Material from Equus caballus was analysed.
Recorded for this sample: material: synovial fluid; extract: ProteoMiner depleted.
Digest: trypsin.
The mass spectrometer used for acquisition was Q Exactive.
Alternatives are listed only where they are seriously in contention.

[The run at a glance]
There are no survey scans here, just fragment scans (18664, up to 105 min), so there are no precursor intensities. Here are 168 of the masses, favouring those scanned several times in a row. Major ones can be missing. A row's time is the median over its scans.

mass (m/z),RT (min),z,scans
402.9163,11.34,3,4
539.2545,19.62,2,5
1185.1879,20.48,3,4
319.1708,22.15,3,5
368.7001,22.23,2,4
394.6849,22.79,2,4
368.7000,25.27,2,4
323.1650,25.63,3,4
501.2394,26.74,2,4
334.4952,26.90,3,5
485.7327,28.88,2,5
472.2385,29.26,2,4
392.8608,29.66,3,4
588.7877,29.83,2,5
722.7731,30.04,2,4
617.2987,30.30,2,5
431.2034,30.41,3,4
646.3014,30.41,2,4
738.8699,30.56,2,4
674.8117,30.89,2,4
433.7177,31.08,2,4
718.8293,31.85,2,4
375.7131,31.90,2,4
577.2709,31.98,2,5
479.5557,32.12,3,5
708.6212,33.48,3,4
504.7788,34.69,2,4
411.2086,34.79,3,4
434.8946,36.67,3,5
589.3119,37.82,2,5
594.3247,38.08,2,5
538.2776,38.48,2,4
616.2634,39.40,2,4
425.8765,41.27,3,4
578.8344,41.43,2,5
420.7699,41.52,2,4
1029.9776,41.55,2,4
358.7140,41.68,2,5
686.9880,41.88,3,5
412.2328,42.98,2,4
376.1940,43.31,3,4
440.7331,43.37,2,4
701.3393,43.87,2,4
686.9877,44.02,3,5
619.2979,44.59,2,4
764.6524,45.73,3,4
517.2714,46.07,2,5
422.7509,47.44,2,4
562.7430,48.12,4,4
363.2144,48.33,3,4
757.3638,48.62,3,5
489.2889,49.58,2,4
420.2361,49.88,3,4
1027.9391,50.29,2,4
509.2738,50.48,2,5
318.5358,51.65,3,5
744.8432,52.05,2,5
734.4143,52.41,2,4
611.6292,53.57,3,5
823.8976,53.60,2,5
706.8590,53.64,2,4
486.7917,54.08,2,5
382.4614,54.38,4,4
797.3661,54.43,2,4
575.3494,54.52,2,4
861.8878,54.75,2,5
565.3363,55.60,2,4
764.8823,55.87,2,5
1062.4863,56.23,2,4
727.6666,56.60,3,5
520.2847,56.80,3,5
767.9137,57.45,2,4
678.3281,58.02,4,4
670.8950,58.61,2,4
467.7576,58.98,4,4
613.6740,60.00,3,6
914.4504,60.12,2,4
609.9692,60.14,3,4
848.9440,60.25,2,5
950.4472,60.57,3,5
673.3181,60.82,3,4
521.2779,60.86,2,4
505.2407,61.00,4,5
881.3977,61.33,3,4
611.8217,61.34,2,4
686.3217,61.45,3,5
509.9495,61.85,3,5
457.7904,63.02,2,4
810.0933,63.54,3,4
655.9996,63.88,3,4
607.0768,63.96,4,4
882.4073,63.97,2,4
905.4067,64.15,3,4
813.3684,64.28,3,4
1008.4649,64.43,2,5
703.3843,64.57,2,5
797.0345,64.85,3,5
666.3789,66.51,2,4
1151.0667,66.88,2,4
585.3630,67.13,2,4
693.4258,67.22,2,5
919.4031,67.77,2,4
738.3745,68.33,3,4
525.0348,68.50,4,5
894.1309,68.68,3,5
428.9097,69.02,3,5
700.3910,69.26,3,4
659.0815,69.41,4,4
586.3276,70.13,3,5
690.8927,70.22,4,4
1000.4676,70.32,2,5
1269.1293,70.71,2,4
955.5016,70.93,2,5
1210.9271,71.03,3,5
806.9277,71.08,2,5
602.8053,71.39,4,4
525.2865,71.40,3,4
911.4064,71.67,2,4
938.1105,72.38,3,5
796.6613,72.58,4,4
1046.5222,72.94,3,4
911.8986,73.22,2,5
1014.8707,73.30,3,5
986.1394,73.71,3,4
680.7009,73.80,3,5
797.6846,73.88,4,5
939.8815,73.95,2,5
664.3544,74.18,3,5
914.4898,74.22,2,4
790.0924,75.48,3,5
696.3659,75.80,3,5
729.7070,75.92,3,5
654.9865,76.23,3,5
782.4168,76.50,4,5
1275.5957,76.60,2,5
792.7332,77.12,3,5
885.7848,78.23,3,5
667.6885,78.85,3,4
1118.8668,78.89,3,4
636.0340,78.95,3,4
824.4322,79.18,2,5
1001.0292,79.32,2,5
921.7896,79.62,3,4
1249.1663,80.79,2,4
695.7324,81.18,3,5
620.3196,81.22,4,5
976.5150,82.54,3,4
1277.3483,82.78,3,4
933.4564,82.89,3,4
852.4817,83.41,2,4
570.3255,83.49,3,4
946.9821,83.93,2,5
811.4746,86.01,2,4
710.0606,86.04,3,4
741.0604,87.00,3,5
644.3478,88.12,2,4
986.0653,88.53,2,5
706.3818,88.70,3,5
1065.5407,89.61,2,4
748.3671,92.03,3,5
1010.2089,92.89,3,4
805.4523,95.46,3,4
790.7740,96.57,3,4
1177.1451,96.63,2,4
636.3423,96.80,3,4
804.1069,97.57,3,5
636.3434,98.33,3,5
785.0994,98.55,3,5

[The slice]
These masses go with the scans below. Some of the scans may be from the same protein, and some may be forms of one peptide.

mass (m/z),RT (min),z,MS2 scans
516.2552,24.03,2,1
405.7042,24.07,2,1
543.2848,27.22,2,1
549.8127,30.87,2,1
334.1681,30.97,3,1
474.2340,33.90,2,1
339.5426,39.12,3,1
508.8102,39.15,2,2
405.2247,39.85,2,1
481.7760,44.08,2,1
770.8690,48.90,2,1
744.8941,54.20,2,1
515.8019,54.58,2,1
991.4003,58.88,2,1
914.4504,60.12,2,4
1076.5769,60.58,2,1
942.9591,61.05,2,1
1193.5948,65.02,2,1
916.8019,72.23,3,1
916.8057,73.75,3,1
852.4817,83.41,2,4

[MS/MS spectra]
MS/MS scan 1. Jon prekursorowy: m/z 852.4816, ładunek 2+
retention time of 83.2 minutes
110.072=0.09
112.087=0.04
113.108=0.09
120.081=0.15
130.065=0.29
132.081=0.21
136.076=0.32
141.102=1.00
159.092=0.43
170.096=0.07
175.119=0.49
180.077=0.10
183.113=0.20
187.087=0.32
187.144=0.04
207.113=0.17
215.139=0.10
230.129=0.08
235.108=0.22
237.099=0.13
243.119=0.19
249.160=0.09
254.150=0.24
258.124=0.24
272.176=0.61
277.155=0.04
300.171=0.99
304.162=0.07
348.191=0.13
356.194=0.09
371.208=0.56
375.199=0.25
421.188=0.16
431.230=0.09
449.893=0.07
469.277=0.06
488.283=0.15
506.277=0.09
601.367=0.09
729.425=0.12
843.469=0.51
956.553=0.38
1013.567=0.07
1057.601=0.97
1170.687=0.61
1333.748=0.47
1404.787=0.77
Peak identities:
175.119,y1
304.162,y2
375.199,y3
488.283,y4
601.367,y5
729.425,y6
843.469,y7
956.553,y8
1057.601,y9
1170.687,y10
1333.748,y11
1404.787,y12
300.171,b2
371.208,b3
272.176,a2
187.144,internal-LT-CO
207.113,internal-AY-CO
215.139,internal-LT
230.129,internal-WA-CO
235.108,internal-AY
249.160,internal-YL-CO
258.124,internal-WA
277.155,internal-YL
348.191,internal-AYL
356.194,internal-INQ
421.188,internal-WAY
469.277,internal-INQL
112.087,immonium R-NH3
136.076,immonium Y
159.092,immonium W
Top candidate: LWAYLTINQLLAER - near certain
Source protein: Inter-alpha-trypsin inhibitor heavy chain 2 (ITIH2, F7DAF6)

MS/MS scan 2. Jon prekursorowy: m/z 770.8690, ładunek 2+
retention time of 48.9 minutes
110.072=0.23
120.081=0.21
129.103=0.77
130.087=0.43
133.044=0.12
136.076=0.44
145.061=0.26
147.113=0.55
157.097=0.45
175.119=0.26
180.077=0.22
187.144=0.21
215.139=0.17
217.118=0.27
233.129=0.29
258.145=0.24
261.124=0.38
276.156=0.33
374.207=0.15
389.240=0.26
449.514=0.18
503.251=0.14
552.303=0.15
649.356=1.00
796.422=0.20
Peak identities:
147.113,y1
276.156,y2
389.240,y3
552.303,y4
649.356,y5
796.422,y6
157.097,b2
130.087,y1-NH3
258.145,y2-H2O
129.103,a2
145.061,internal-GS
233.129,internal-PY-CO
261.124,internal-PY
374.207,internal-PYL
503.251,internal-PYLE
120.081,immonium F
136.076,immonium Y
Top candidate: VGSGDTNNFPYLEK - near certain
Source protein: N-acetylneuraminate-9-phosphate synthase (NANS, F6YM24)

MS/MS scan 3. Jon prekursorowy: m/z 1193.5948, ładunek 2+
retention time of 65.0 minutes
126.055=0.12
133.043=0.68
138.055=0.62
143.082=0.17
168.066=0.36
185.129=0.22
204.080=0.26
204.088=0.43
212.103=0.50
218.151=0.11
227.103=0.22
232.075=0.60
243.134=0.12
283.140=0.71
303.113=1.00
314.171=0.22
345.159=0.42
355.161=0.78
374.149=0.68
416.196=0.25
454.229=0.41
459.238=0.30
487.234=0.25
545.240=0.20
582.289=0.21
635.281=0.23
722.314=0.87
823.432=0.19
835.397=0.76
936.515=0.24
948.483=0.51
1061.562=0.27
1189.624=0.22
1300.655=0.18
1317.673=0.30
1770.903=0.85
Peak identities:
218.151,y2
635.281,y5
722.314,y6
835.397,y7
948.483,y8
1061.562,y9
1189.624,y10
1317.673,y11
1770.903,y15
143.082,b2
303.113,b3
374.149,b4
487.234,b5
1300.655,y11-NH3
459.238,a5
185.129,internal-AL
204.080,internal-AC[Carbamidomethyl]-CO
227.103,internal-EP
232.075,internal-AC[Carbamidomethyl]
243.134,internal-LE
314.171,internal-ALE
345.159,internal-C[Carbamidomethyl]AL
355.161,internal-PEQ
416.196,internal-AC[Carbamidomethyl]AL
454.229,internal-PEQV
582.289,internal-PEQVQ
133.043,immonium C(cam)
Top candidate: AAC[Carbamidomethyl]ALEPEQVQQLLLSC[Carbamidomethyl]QEAK - near certain
Source protein: Cytidine deaminase (A0A9L0TJZ7)

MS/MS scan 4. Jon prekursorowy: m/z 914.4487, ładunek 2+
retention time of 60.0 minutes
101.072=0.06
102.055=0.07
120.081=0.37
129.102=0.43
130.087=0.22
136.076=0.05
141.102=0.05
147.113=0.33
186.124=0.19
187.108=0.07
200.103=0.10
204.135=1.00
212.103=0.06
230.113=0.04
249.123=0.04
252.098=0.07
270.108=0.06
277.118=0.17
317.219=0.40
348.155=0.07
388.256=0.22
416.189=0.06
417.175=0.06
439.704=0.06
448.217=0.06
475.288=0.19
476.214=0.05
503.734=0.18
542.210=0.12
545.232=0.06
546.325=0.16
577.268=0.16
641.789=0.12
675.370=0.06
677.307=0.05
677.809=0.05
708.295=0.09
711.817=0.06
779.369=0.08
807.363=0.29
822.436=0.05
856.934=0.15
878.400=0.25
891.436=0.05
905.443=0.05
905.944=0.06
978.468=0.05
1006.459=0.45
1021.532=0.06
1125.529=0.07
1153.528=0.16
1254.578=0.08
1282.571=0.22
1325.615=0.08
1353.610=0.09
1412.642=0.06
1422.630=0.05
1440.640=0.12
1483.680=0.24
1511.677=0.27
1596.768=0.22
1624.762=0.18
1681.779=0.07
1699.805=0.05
Peak identities:
147.113,y1
204.135,y2
317.219,y3
388.256,y4
475.288,y5
546.325,y6
675.370,y7
822.436,y8
1021.532,y10
856.934,y16²⁺
416.189,b4
545.232,b5
708.295,b6
807.363,b7
878.400,b8
439.704,b8²⁺
1006.459,b9
503.734,b9²⁺
1153.528,b10
577.268,b10²⁺
1282.571,b11
641.789,b11²⁺
1353.610,b12
677.307,b12²⁺
1440.640,b13
1511.677,b14
1624.762,b15
1681.779,b16
129.102,y1-H2O
130.087,y1-NH3
186.124,y2-H2O
187.108,y2-NH3
1422.630,b13-H2O
711.817,b13-H2O²⁺
779.369,a7
978.468,a9
1125.529,a10
1254.578,a11
1325.615,a12
1412.642,a13
1483.680,a14
1596.768,a15
905.443,prec-H2O²⁺
200.103,internal-AQ
212.103,internal-ASA-H2O
230.113,internal-ASA
249.123,internal-FE-CO
277.118,internal-FE
348.155,internal-FEA
476.214,internal-AQFE
101.072,immonium Q
102.055,immonium E
120.081,immonium F
136.076,immonium Y
677.809,b12²⁺ isotope
905.944,prec-H2O²⁺ isotope
Top candidate: DSGREYVAQFEASALGK - near certain
Source protein: Apolipoprotein A-I (APOA1, A0A9L0RR06)

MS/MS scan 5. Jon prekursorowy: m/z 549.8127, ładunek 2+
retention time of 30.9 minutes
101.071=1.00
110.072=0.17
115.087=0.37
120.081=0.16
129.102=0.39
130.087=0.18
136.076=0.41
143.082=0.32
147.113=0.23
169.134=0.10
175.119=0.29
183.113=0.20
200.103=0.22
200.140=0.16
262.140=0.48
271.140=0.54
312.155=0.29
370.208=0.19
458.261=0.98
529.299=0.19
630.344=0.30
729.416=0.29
Peak identities:
147.113,y1
262.140,y2
458.261,y4
529.299,y5
630.344,y6
729.416,y7
143.082,b2
271.140,b3
370.208,b4
129.102,y1-H2O
130.087,y1-NH3
115.087,a2
200.103,internal-AQ
312.155,internal-PVD
101.071,immonium Q
Top candidate: AAQVVTAPVDK - near certain
Source protein: Caspase 10 (CASP10, A0A9L0RTV8)

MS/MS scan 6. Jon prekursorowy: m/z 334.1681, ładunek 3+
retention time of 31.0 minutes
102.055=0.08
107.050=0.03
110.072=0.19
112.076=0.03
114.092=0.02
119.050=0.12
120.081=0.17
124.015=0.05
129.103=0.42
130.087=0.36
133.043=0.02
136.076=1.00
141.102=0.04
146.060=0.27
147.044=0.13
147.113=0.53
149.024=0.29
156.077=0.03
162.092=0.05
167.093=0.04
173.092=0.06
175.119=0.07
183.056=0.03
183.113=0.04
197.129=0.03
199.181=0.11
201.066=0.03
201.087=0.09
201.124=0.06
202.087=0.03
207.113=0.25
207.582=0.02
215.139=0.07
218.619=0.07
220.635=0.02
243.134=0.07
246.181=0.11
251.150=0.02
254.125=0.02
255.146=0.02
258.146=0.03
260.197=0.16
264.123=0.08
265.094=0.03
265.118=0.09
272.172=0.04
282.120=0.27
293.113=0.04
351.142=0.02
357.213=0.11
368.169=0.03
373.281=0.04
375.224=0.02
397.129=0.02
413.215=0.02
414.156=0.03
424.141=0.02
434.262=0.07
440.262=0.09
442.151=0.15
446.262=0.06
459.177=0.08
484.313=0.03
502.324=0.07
Peak identities:
147.113,y1
246.181,y2
375.224,y3
446.262,y4
282.120,b2
442.151,b3
129.103,y1-H2O
130.087,y1-NH3
357.213,y3-H2O
424.141,b3-H2O
254.125,a2
414.156,a3
102.055,immonium E
110.072,immonium H
133.043,immonium C(cam)
Top candidate: [Carbamidomethyl]-SHC[Carbamidomethyl]IAEVK - toss-up; or SH[Carbamidomethyl]C[Carbamidomethyl]IAEVK - long shot
The doubt is over which residue is modified.
Source protein: Albumin (ALB, P35747), if the peptide is right

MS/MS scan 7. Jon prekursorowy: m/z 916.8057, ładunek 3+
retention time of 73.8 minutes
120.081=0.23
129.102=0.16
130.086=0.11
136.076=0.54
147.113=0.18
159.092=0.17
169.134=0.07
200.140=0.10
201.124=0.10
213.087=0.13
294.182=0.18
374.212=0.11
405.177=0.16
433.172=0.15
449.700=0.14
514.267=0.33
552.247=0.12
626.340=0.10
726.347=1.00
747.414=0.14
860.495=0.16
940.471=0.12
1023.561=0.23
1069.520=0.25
Peak identities:
147.113,y1
294.182,y2
514.267,y4
726.347,y6
940.471,y8
1069.520,y9
747.414,b7
374.212,b7²⁺
860.495,b8
1023.561,b9
626.340,b11²⁺
129.102,y1-H2O
130.086,y1-NH3
169.134,a2
213.087,internal-PN[Deamidated]
433.172,internal-PN[Deamidated]GY
120.081,immonium F
136.076,immonium Y
Top candidate: VPTAIHQLYLDSNNIETIPN[Deamidated]GYFK - very likely
Source protein: Proline and arginine rich end leucine rich repeat protein (PRELP, A0A5F5PMQ1)

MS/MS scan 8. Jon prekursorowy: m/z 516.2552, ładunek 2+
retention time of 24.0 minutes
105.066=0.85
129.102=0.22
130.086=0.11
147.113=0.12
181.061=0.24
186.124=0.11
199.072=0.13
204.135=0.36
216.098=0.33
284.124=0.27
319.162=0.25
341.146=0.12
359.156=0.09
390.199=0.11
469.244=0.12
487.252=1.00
Peak identities:
147.113,y1
204.135,y2
319.162,y3
390.199,y4
487.252,y5
216.098,b2
129.102,y1-H2O
130.086,y1-NH3
186.124,y2-H2O
469.244,y5-H2O
199.072,b2-NH3
284.124,internal-PAD
341.146,internal-PADG
Top candidate: SQDTIPADGK - near certain
Source protein: Calpastatin (CAST, A0A3Q2LD09)

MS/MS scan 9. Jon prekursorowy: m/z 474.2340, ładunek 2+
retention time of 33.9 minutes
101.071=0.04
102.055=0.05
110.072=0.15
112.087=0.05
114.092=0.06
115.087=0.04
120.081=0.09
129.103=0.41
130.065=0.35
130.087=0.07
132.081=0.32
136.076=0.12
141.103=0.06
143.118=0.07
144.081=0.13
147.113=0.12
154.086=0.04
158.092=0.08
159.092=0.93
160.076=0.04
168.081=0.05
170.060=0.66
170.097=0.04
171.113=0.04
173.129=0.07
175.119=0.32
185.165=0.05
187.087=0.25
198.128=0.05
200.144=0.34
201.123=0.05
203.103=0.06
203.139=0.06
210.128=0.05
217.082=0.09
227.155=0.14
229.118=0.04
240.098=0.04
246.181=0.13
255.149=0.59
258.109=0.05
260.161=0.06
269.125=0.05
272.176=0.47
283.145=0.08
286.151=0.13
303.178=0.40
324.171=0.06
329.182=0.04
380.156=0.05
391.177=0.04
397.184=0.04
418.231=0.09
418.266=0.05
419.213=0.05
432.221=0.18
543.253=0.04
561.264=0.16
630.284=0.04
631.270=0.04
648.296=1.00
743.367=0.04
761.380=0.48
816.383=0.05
Peak identities:
175.119,y1
303.178,y2
432.221,y3
561.264,y4
648.296,y5
761.380,y6
158.092,y1-NH3
286.151,y2-NH3
543.253,y4-H2O
630.284,y5-H2O
631.270,y5-NH3
743.367,y6-H2O
272.176,a2
173.129,internal-LS-CO
201.123,internal-LS
217.082,internal-SE
240.098,internal-EQ-H2O
258.109,internal-EQ
101.071,immonium Q
102.055,immonium E
112.087,immonium R-NH3
159.092,immonium W
Top candidate: WLSEEQR - near certain
Source protein: Complement C5 (C5, A0A9L0RMF3)

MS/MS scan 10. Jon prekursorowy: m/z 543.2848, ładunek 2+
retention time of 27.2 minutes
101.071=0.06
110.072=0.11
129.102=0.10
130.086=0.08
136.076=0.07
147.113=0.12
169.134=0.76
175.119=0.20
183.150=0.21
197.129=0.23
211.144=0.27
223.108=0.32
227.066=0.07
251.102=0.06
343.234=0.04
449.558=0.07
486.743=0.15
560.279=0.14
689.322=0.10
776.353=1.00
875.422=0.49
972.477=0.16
Peak identities:
175.119,y1
560.279,y4
689.322,y5
776.353,y6
875.422,y7
972.477,y8
486.743,y8²⁺
211.144,b2
183.150,a2
169.134,internal-PV-CO
197.129,internal-PV
101.071,immonium Q
Top candidate: LPVSEQQER - near certain
Source protein: 26S proteasome non-ATPase regulatory subunit 13 (PSMD13, A0A5F5PPJ1)

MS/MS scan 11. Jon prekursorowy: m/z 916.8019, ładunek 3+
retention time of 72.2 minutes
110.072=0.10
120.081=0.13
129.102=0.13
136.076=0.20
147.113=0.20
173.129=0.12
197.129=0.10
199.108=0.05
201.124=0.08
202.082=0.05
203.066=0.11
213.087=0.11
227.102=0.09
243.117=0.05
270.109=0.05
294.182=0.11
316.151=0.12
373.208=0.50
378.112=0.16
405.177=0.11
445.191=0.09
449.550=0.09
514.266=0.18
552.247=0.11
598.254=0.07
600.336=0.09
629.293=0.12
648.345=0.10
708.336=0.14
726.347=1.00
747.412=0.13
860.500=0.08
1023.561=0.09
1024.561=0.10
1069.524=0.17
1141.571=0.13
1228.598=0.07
Same precursor as scan 7, but 2 min earlier. Shared peaks include scan 7's b7, b8, b9, y1, y2, y4, y6 and y9.
Peak identities:
147.113,y1
294.182,y2
514.266,y4
629.293,y5
726.347,y6
1069.524,y9
197.129,b2
747.412,b7
860.500,b8
1023.561,b9
129.102,y1-H2O
199.108,internal-PT
202.082,internal-SN
203.066,internal-DS
213.087,internal-PN[Deamidated]
270.109,internal-PN[Deamidated]G
316.151,internal-LDS
648.345,internal-PTAIHQ
110.072,immonium H
120.081,immonium F
136.076,immonium Y
1024.561,b9 isotope
Top candidate: VPTAIHQLYLDSNNIETIPN[Deamidated]GYFK - very likely
Source protein: Proline and arginine rich end leucine rich repeat protein (PRELP, A0A5F5PMQ1)

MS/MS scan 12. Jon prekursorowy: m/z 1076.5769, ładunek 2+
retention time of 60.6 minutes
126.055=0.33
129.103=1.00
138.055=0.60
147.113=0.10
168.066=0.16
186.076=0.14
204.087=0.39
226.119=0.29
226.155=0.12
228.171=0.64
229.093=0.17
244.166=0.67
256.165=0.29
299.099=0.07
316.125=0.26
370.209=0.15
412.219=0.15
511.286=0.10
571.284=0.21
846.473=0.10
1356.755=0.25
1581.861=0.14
Peak identities:
147.113,y1
244.166,y2
846.473,y7
1356.755,y12
1581.861,y14
256.165,b2
370.209,b3
571.284,b5
226.155,y2-H2O
129.103,a1
228.171,a2
226.119,internal-PQ
229.093,internal-NN
316.125,internal-NNS
412.219,internal-PQSV
511.286,internal-PQSVV
Top candidate: [Carbamidomethyl]-VVNNSPQPQSVVFDVQIPK - toss-up
Source protein: Inter-alpha-trypsin inhibitor heavy chain 2 (ITIH2, F7DAF6), if the peptide is right

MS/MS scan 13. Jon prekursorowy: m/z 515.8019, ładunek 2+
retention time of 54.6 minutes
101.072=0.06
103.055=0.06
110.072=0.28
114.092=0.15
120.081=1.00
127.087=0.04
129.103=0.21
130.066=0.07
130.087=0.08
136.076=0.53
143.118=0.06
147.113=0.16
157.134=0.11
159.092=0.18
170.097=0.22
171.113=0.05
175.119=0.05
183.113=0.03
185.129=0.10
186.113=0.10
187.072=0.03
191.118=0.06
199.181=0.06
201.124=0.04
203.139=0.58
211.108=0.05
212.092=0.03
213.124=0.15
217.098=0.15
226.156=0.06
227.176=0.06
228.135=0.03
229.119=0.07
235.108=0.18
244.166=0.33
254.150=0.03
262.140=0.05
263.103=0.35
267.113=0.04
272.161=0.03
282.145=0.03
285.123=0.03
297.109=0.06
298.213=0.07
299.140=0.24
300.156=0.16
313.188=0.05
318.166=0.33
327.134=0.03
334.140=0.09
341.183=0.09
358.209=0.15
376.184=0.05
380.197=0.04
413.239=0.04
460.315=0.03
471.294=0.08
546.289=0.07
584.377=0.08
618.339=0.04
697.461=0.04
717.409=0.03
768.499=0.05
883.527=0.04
Peak identities:
147.113,y1
244.166,y2
358.209,y3
471.294,y4
584.377,y5
697.461,y6
768.499,y7
883.527,y8
263.103,b2
334.140,b3
129.103,y1-H2O
130.087,y1-NH3
226.156,y2-H2O
341.183,y3-NH3
235.108,a2
298.213,internal-ALL
300.156,internal-DAL
413.239,internal-DALL
120.081,immonium F
Top candidate: FDALLINPK - near certain
Source protein: Guanine deaminase (GDA, A0A9L0RZV4)

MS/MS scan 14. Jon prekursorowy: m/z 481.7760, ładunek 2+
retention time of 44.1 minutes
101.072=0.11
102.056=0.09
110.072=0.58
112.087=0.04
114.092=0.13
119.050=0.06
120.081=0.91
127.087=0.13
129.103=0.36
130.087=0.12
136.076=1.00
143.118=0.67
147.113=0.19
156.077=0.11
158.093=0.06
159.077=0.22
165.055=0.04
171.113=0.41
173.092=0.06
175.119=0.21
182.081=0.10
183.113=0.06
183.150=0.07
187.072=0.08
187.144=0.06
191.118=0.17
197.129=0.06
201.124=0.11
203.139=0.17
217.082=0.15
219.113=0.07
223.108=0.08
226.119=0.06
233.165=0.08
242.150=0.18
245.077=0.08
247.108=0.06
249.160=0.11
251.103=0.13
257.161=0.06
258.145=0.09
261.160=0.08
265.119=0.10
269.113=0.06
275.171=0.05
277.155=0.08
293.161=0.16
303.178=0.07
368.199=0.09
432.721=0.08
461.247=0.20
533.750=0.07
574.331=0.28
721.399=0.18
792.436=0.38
Peak identities:
175.119,y1
303.178,y2
461.247,y4
574.331,y5
721.399,y6
792.436,y7
171.113,b2
242.150,b3
158.093,y1-NH3
143.118,a2
101.072,immonium Q
112.087,immonium R-NH3
120.081,immonium F
Top candidate: AVAFLSAQR - near certain
Source protein: Deoxycytidylate deaminase (DCTD, A0A9L0R4B8)

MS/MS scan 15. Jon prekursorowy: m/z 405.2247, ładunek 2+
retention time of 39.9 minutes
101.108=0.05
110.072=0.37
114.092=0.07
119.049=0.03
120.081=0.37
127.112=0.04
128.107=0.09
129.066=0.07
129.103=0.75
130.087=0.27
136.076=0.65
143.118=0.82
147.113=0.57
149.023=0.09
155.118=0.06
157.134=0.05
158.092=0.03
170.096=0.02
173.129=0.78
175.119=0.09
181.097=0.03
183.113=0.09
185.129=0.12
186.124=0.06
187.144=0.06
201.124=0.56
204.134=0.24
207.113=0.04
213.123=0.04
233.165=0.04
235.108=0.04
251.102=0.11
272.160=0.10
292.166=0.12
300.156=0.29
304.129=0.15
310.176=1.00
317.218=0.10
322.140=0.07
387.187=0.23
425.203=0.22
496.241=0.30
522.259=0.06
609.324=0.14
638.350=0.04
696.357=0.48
Peak identities:
147.113,y1
310.176,y2
425.203,y3
609.324,y5
696.357,y6
201.124,b2
272.160,b3
129.103,y1-H2O
130.087,y1-NH3
292.166,y2-H2O
183.113,b2-H2O
173.129,a2
157.134,internal-AL-CO
185.129,internal-AL
300.156,internal-ALD
387.187,internal-SALD
101.108,immonium K
136.076,immonium Y
Top candidate: LSALDYK - near certain
Source protein: WD repeat containing planar cell polarity effector (WDPCP, A0A9L0T876)

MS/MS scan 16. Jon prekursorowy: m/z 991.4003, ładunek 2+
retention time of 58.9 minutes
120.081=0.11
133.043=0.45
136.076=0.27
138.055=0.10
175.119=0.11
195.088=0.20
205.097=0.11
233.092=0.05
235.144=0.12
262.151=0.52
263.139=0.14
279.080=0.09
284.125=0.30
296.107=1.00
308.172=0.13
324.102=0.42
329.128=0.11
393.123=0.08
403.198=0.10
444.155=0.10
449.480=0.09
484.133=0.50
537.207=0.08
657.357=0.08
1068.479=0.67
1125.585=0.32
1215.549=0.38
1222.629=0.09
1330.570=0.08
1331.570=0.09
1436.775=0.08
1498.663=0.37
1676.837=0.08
Peak identities:
175.119,y1
262.151,y2
537.207,y4
1068.479,y9
1215.549,y10
1330.570,y11
1498.663,y13
324.102,b2
484.133,b3
133.043,a1
296.107,a2
284.125,internal-PAD
329.128,internal-C[Carbamidomethyl]PA
403.198,internal-FPSA
444.155,internal-C[Carbamidomethyl]PAD
120.081,immonium F
136.076,immonium Y
1331.570,y11 isotope
Top candidate: C[Carbamidomethyl]YC[Carbamidomethyl]PADFPSALYC[Carbamidomethyl]DSR - near certain
Source protein: Proline and arginine rich end leucine rich repeat protein (PRELP, A0A5F5PMQ1)

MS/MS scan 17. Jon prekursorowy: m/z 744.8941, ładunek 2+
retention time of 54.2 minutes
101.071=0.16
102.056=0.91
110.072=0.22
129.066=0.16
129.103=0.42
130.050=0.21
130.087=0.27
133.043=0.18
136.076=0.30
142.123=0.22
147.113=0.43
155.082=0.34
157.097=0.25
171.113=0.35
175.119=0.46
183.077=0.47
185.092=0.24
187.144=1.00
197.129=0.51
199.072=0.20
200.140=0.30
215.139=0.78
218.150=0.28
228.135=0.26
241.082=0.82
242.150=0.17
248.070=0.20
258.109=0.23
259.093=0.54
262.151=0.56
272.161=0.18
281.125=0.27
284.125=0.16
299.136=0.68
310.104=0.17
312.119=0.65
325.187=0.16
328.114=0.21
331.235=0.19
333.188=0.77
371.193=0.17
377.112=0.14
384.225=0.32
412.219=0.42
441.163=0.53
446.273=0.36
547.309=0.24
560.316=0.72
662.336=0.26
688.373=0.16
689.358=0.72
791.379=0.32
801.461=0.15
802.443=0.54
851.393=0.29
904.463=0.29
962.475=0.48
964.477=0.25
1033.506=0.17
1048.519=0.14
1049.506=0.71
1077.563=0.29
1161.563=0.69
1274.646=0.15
Peak identities:
147.113,y1
218.150,y2
331.235,y3
547.309,y5
662.336,y6
791.379,y7
904.463,y8
1033.506,y9
1161.563,y11
1274.646,y12
215.139,b2
129.103,y1-H2O
130.087,y1-NH3
200.140,y2-H2O
197.129,b2-H2O
187.144,a2
242.150,internal-IGA
258.109,internal-GAE
272.161,internal-TIG
371.193,internal-IGAE
102.056,immonium E
Top candidate: LTIGAELEDSEIAK - near certain
Source protein: Protein S100-A6 (S100A6, O77691)

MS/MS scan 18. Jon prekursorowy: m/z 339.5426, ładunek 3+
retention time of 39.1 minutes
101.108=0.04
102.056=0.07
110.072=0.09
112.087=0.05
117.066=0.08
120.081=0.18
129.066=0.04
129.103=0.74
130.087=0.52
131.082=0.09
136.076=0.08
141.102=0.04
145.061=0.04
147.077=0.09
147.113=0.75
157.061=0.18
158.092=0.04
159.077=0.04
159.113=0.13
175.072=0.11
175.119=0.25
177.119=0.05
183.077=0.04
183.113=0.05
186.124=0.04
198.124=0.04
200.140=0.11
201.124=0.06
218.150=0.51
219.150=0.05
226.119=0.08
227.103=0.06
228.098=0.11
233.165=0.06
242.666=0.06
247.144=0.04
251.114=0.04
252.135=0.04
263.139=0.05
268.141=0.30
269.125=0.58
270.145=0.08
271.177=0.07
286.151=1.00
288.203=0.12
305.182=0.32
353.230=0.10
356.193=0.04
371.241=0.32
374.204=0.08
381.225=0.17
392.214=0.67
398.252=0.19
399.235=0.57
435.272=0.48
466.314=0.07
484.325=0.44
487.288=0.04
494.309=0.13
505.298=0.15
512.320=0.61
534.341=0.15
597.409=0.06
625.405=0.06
Peak identities:
147.113,y1
218.150,y2
305.182,y3
392.214,y4
505.298,y5
286.151,b2
399.235,b3
512.320,b4
625.405,b5
129.103,y1-H2O
130.087,y1-NH3
200.140,y2-H2O
201.124,y2-NH3
374.204,y4-H2O
487.288,y5-H2O
268.141,b2-H2O
269.125,b2-NH3
381.225,b3-H2O
494.309,b4-H2O
102.056,a1
371.241,a3
484.325,a4
597.409,a5
131.082,internal-SA-CO
147.077,internal-SS-CO
157.061,internal-SS-H2O
159.077,internal-SA
175.072,internal-SS
101.108,immonium K
112.087,immonium R-NH3
Top candidate: ERILLSSAK - near certain
Source protein: Albumin (ALB, P35747)

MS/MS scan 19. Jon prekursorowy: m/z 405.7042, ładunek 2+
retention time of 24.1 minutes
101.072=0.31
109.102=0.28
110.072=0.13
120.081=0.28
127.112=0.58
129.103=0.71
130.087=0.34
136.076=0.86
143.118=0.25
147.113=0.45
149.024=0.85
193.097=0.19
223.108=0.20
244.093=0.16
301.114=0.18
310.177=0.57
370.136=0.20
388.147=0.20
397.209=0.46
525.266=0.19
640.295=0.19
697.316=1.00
Peak identities:
147.113,y1
310.177,y2
397.209,y3
525.266,y4
640.295,y5
697.316,y6
129.103,y1-H2O
130.087,y1-NH3
143.118,a2
244.093,internal-DQ
301.114,internal-GDQ
388.147,internal-GDQS
101.072,immonium Q
136.076,immonium Y
Top candidate: LGDQSYK - near certain
Source protein: Cathepsin D (CTSD, A0A9L0TJA6)

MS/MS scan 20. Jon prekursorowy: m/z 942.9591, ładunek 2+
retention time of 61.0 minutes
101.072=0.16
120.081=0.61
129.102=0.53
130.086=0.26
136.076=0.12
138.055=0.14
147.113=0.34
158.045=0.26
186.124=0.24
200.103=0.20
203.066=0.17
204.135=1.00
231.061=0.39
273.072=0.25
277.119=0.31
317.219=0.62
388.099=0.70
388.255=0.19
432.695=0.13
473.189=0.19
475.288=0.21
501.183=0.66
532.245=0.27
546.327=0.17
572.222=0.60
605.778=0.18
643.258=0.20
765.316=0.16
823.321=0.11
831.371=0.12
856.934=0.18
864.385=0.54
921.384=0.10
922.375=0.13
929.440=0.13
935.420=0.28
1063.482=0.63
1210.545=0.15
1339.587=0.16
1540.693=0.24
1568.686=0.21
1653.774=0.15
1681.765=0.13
Compared with scan 4, the neutral mass is about 57.02 Da heavier. Recurring here: that scan's y1, y2, y3, y4, y5, y6 and y16²⁺. Moved by the same mass, divided by the ion's charge: scan 4's b6 to 765.316, b7 to 864.385, b8 to 935.420, b9 to 1063.482, b9²⁺ to 532.245.
Peak identities:
147.113,y1
204.135,y2
317.219,y3
388.255,y4
475.288,y5
546.327,y6
856.934,y16²⁺
765.316,b6
864.385,b7
935.420,b8
1063.482,b9
532.245,b9²⁺
1210.545,b10
605.778,b10²⁺
1339.587,b11
1568.686,b14
129.102,y1-H2O
130.086,y1-NH3
186.124,y2-H2O
200.103,internal-AQ
277.119,internal-FE
101.072,immonium Q
120.081,immonium F
136.076,immonium Y
Top candidate: D[Carbamidomethyl]SGREYVAQFEASALGK - toss-up; or [Carbamidomethyl]-DSGREYVAQFEASALGK - long shot; or DSGRE[Carbamidomethyl]YVAQFEASALGK - long shot
The doubt is over which residue is modified.
Source protein: Apolipoprotein A-I (APOA1, A0A9L0RR06), if the peptide is right

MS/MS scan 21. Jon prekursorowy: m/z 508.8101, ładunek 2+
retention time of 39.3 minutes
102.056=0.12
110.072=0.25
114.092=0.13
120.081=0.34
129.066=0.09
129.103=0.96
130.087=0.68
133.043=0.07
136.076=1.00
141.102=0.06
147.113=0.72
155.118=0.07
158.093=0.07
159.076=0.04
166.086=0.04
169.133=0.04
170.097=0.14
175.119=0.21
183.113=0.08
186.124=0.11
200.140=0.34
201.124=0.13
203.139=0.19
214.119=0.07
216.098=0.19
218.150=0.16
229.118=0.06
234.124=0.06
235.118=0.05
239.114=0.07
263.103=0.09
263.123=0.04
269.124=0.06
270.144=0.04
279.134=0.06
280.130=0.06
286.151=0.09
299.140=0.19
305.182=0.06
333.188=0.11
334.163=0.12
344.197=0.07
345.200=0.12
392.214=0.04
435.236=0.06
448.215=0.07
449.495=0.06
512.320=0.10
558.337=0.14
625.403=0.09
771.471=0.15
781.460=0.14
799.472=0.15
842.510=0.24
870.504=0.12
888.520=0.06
The same neutral mass as scan 18, at another charge and at about the same time. Shared peaks include scan 18's b2, b4, b5, y1, y2, y3 and y4.
Peak identities:
147.113,y1
218.150,y2
305.182,y3
392.214,y4
286.151,b2
512.320,b4
625.403,b5
799.472,b7
870.504,b8
129.103,y1-H2O
130.087,y1-NH3
200.140,y2-H2O
201.124,y2-NH3
269.124,b2-NH3
781.460,b7-H2O
102.056,a1
771.471,a7
842.510,a8
Top candidate: ERILLSSAK - near certain
Source protein: Albumin (ALB, P35747)

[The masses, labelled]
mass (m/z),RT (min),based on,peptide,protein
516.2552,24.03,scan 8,SQDTIPADGK,CAST
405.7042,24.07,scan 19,LGDQSYK,CTSD
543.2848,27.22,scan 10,LPVSEQQER,PSMD13
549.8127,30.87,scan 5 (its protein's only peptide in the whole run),AAQVVTAPVDK,CASP10 (rests on one peptide)
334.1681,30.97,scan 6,[Carbamidomethyl]-SHC[Carbamidomethyl]IAEVK (only a guess),"ALB, if the peptide is right"
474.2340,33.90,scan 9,WLSEEQR,Complement C5 (A0A9L0RMF3)
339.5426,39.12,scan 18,ERILLSSAK,ALB
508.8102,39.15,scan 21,ERILLSSAK,ALB
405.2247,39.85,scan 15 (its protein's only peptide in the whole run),LSALDYK,WDPCP (rests on one peptide)
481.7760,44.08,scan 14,AVAFLSAQR,DCTD
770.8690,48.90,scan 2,VGSGDTNNFPYLEK,NANS
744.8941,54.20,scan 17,LTIGAELEDSEIAK,S100A6
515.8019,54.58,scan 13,FDALLINPK,GDA
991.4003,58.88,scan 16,C[Carbamidomethyl]YC[Carbamidomethyl]PADFPSALYC[Carbamidomethyl]DSR,PRELP
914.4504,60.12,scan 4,DSGREYVAQFEASALGK,APOA1
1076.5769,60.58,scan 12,[Carbamidomethyl]-VVNNSPQPQSVVFDVQIPK (only a guess),"ITIH2, if the peptide is right"
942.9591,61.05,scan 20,D[Carbamidomethyl]SGREYVAQFEASALGK (uncertain),"APOA1, if the peptide is right"
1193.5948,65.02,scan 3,AAC[Carbamidomethyl]ALEPEQVQQLLLSC[Carbamidomethyl]QEAK,Cytidine deaminase (A0A9L0TJZ7)
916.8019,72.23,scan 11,VPTAIHQLYLDSNNIETIPN[Deamidated]GYFK,PRELP
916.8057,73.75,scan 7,VPTAIHQLYLDSNNIETIPN[Deamidated]GYFK,PRELP
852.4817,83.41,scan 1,LWAYLTINQLLAER,ITIH2

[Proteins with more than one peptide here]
- Scans 7, 11 and 16: 2 peptides of Proline and arginine rich end leucine rich repeat protein (PRELP, A0A5F5PMQ1). These scans cover residues 96-111 and 259-282 of its 401 residues.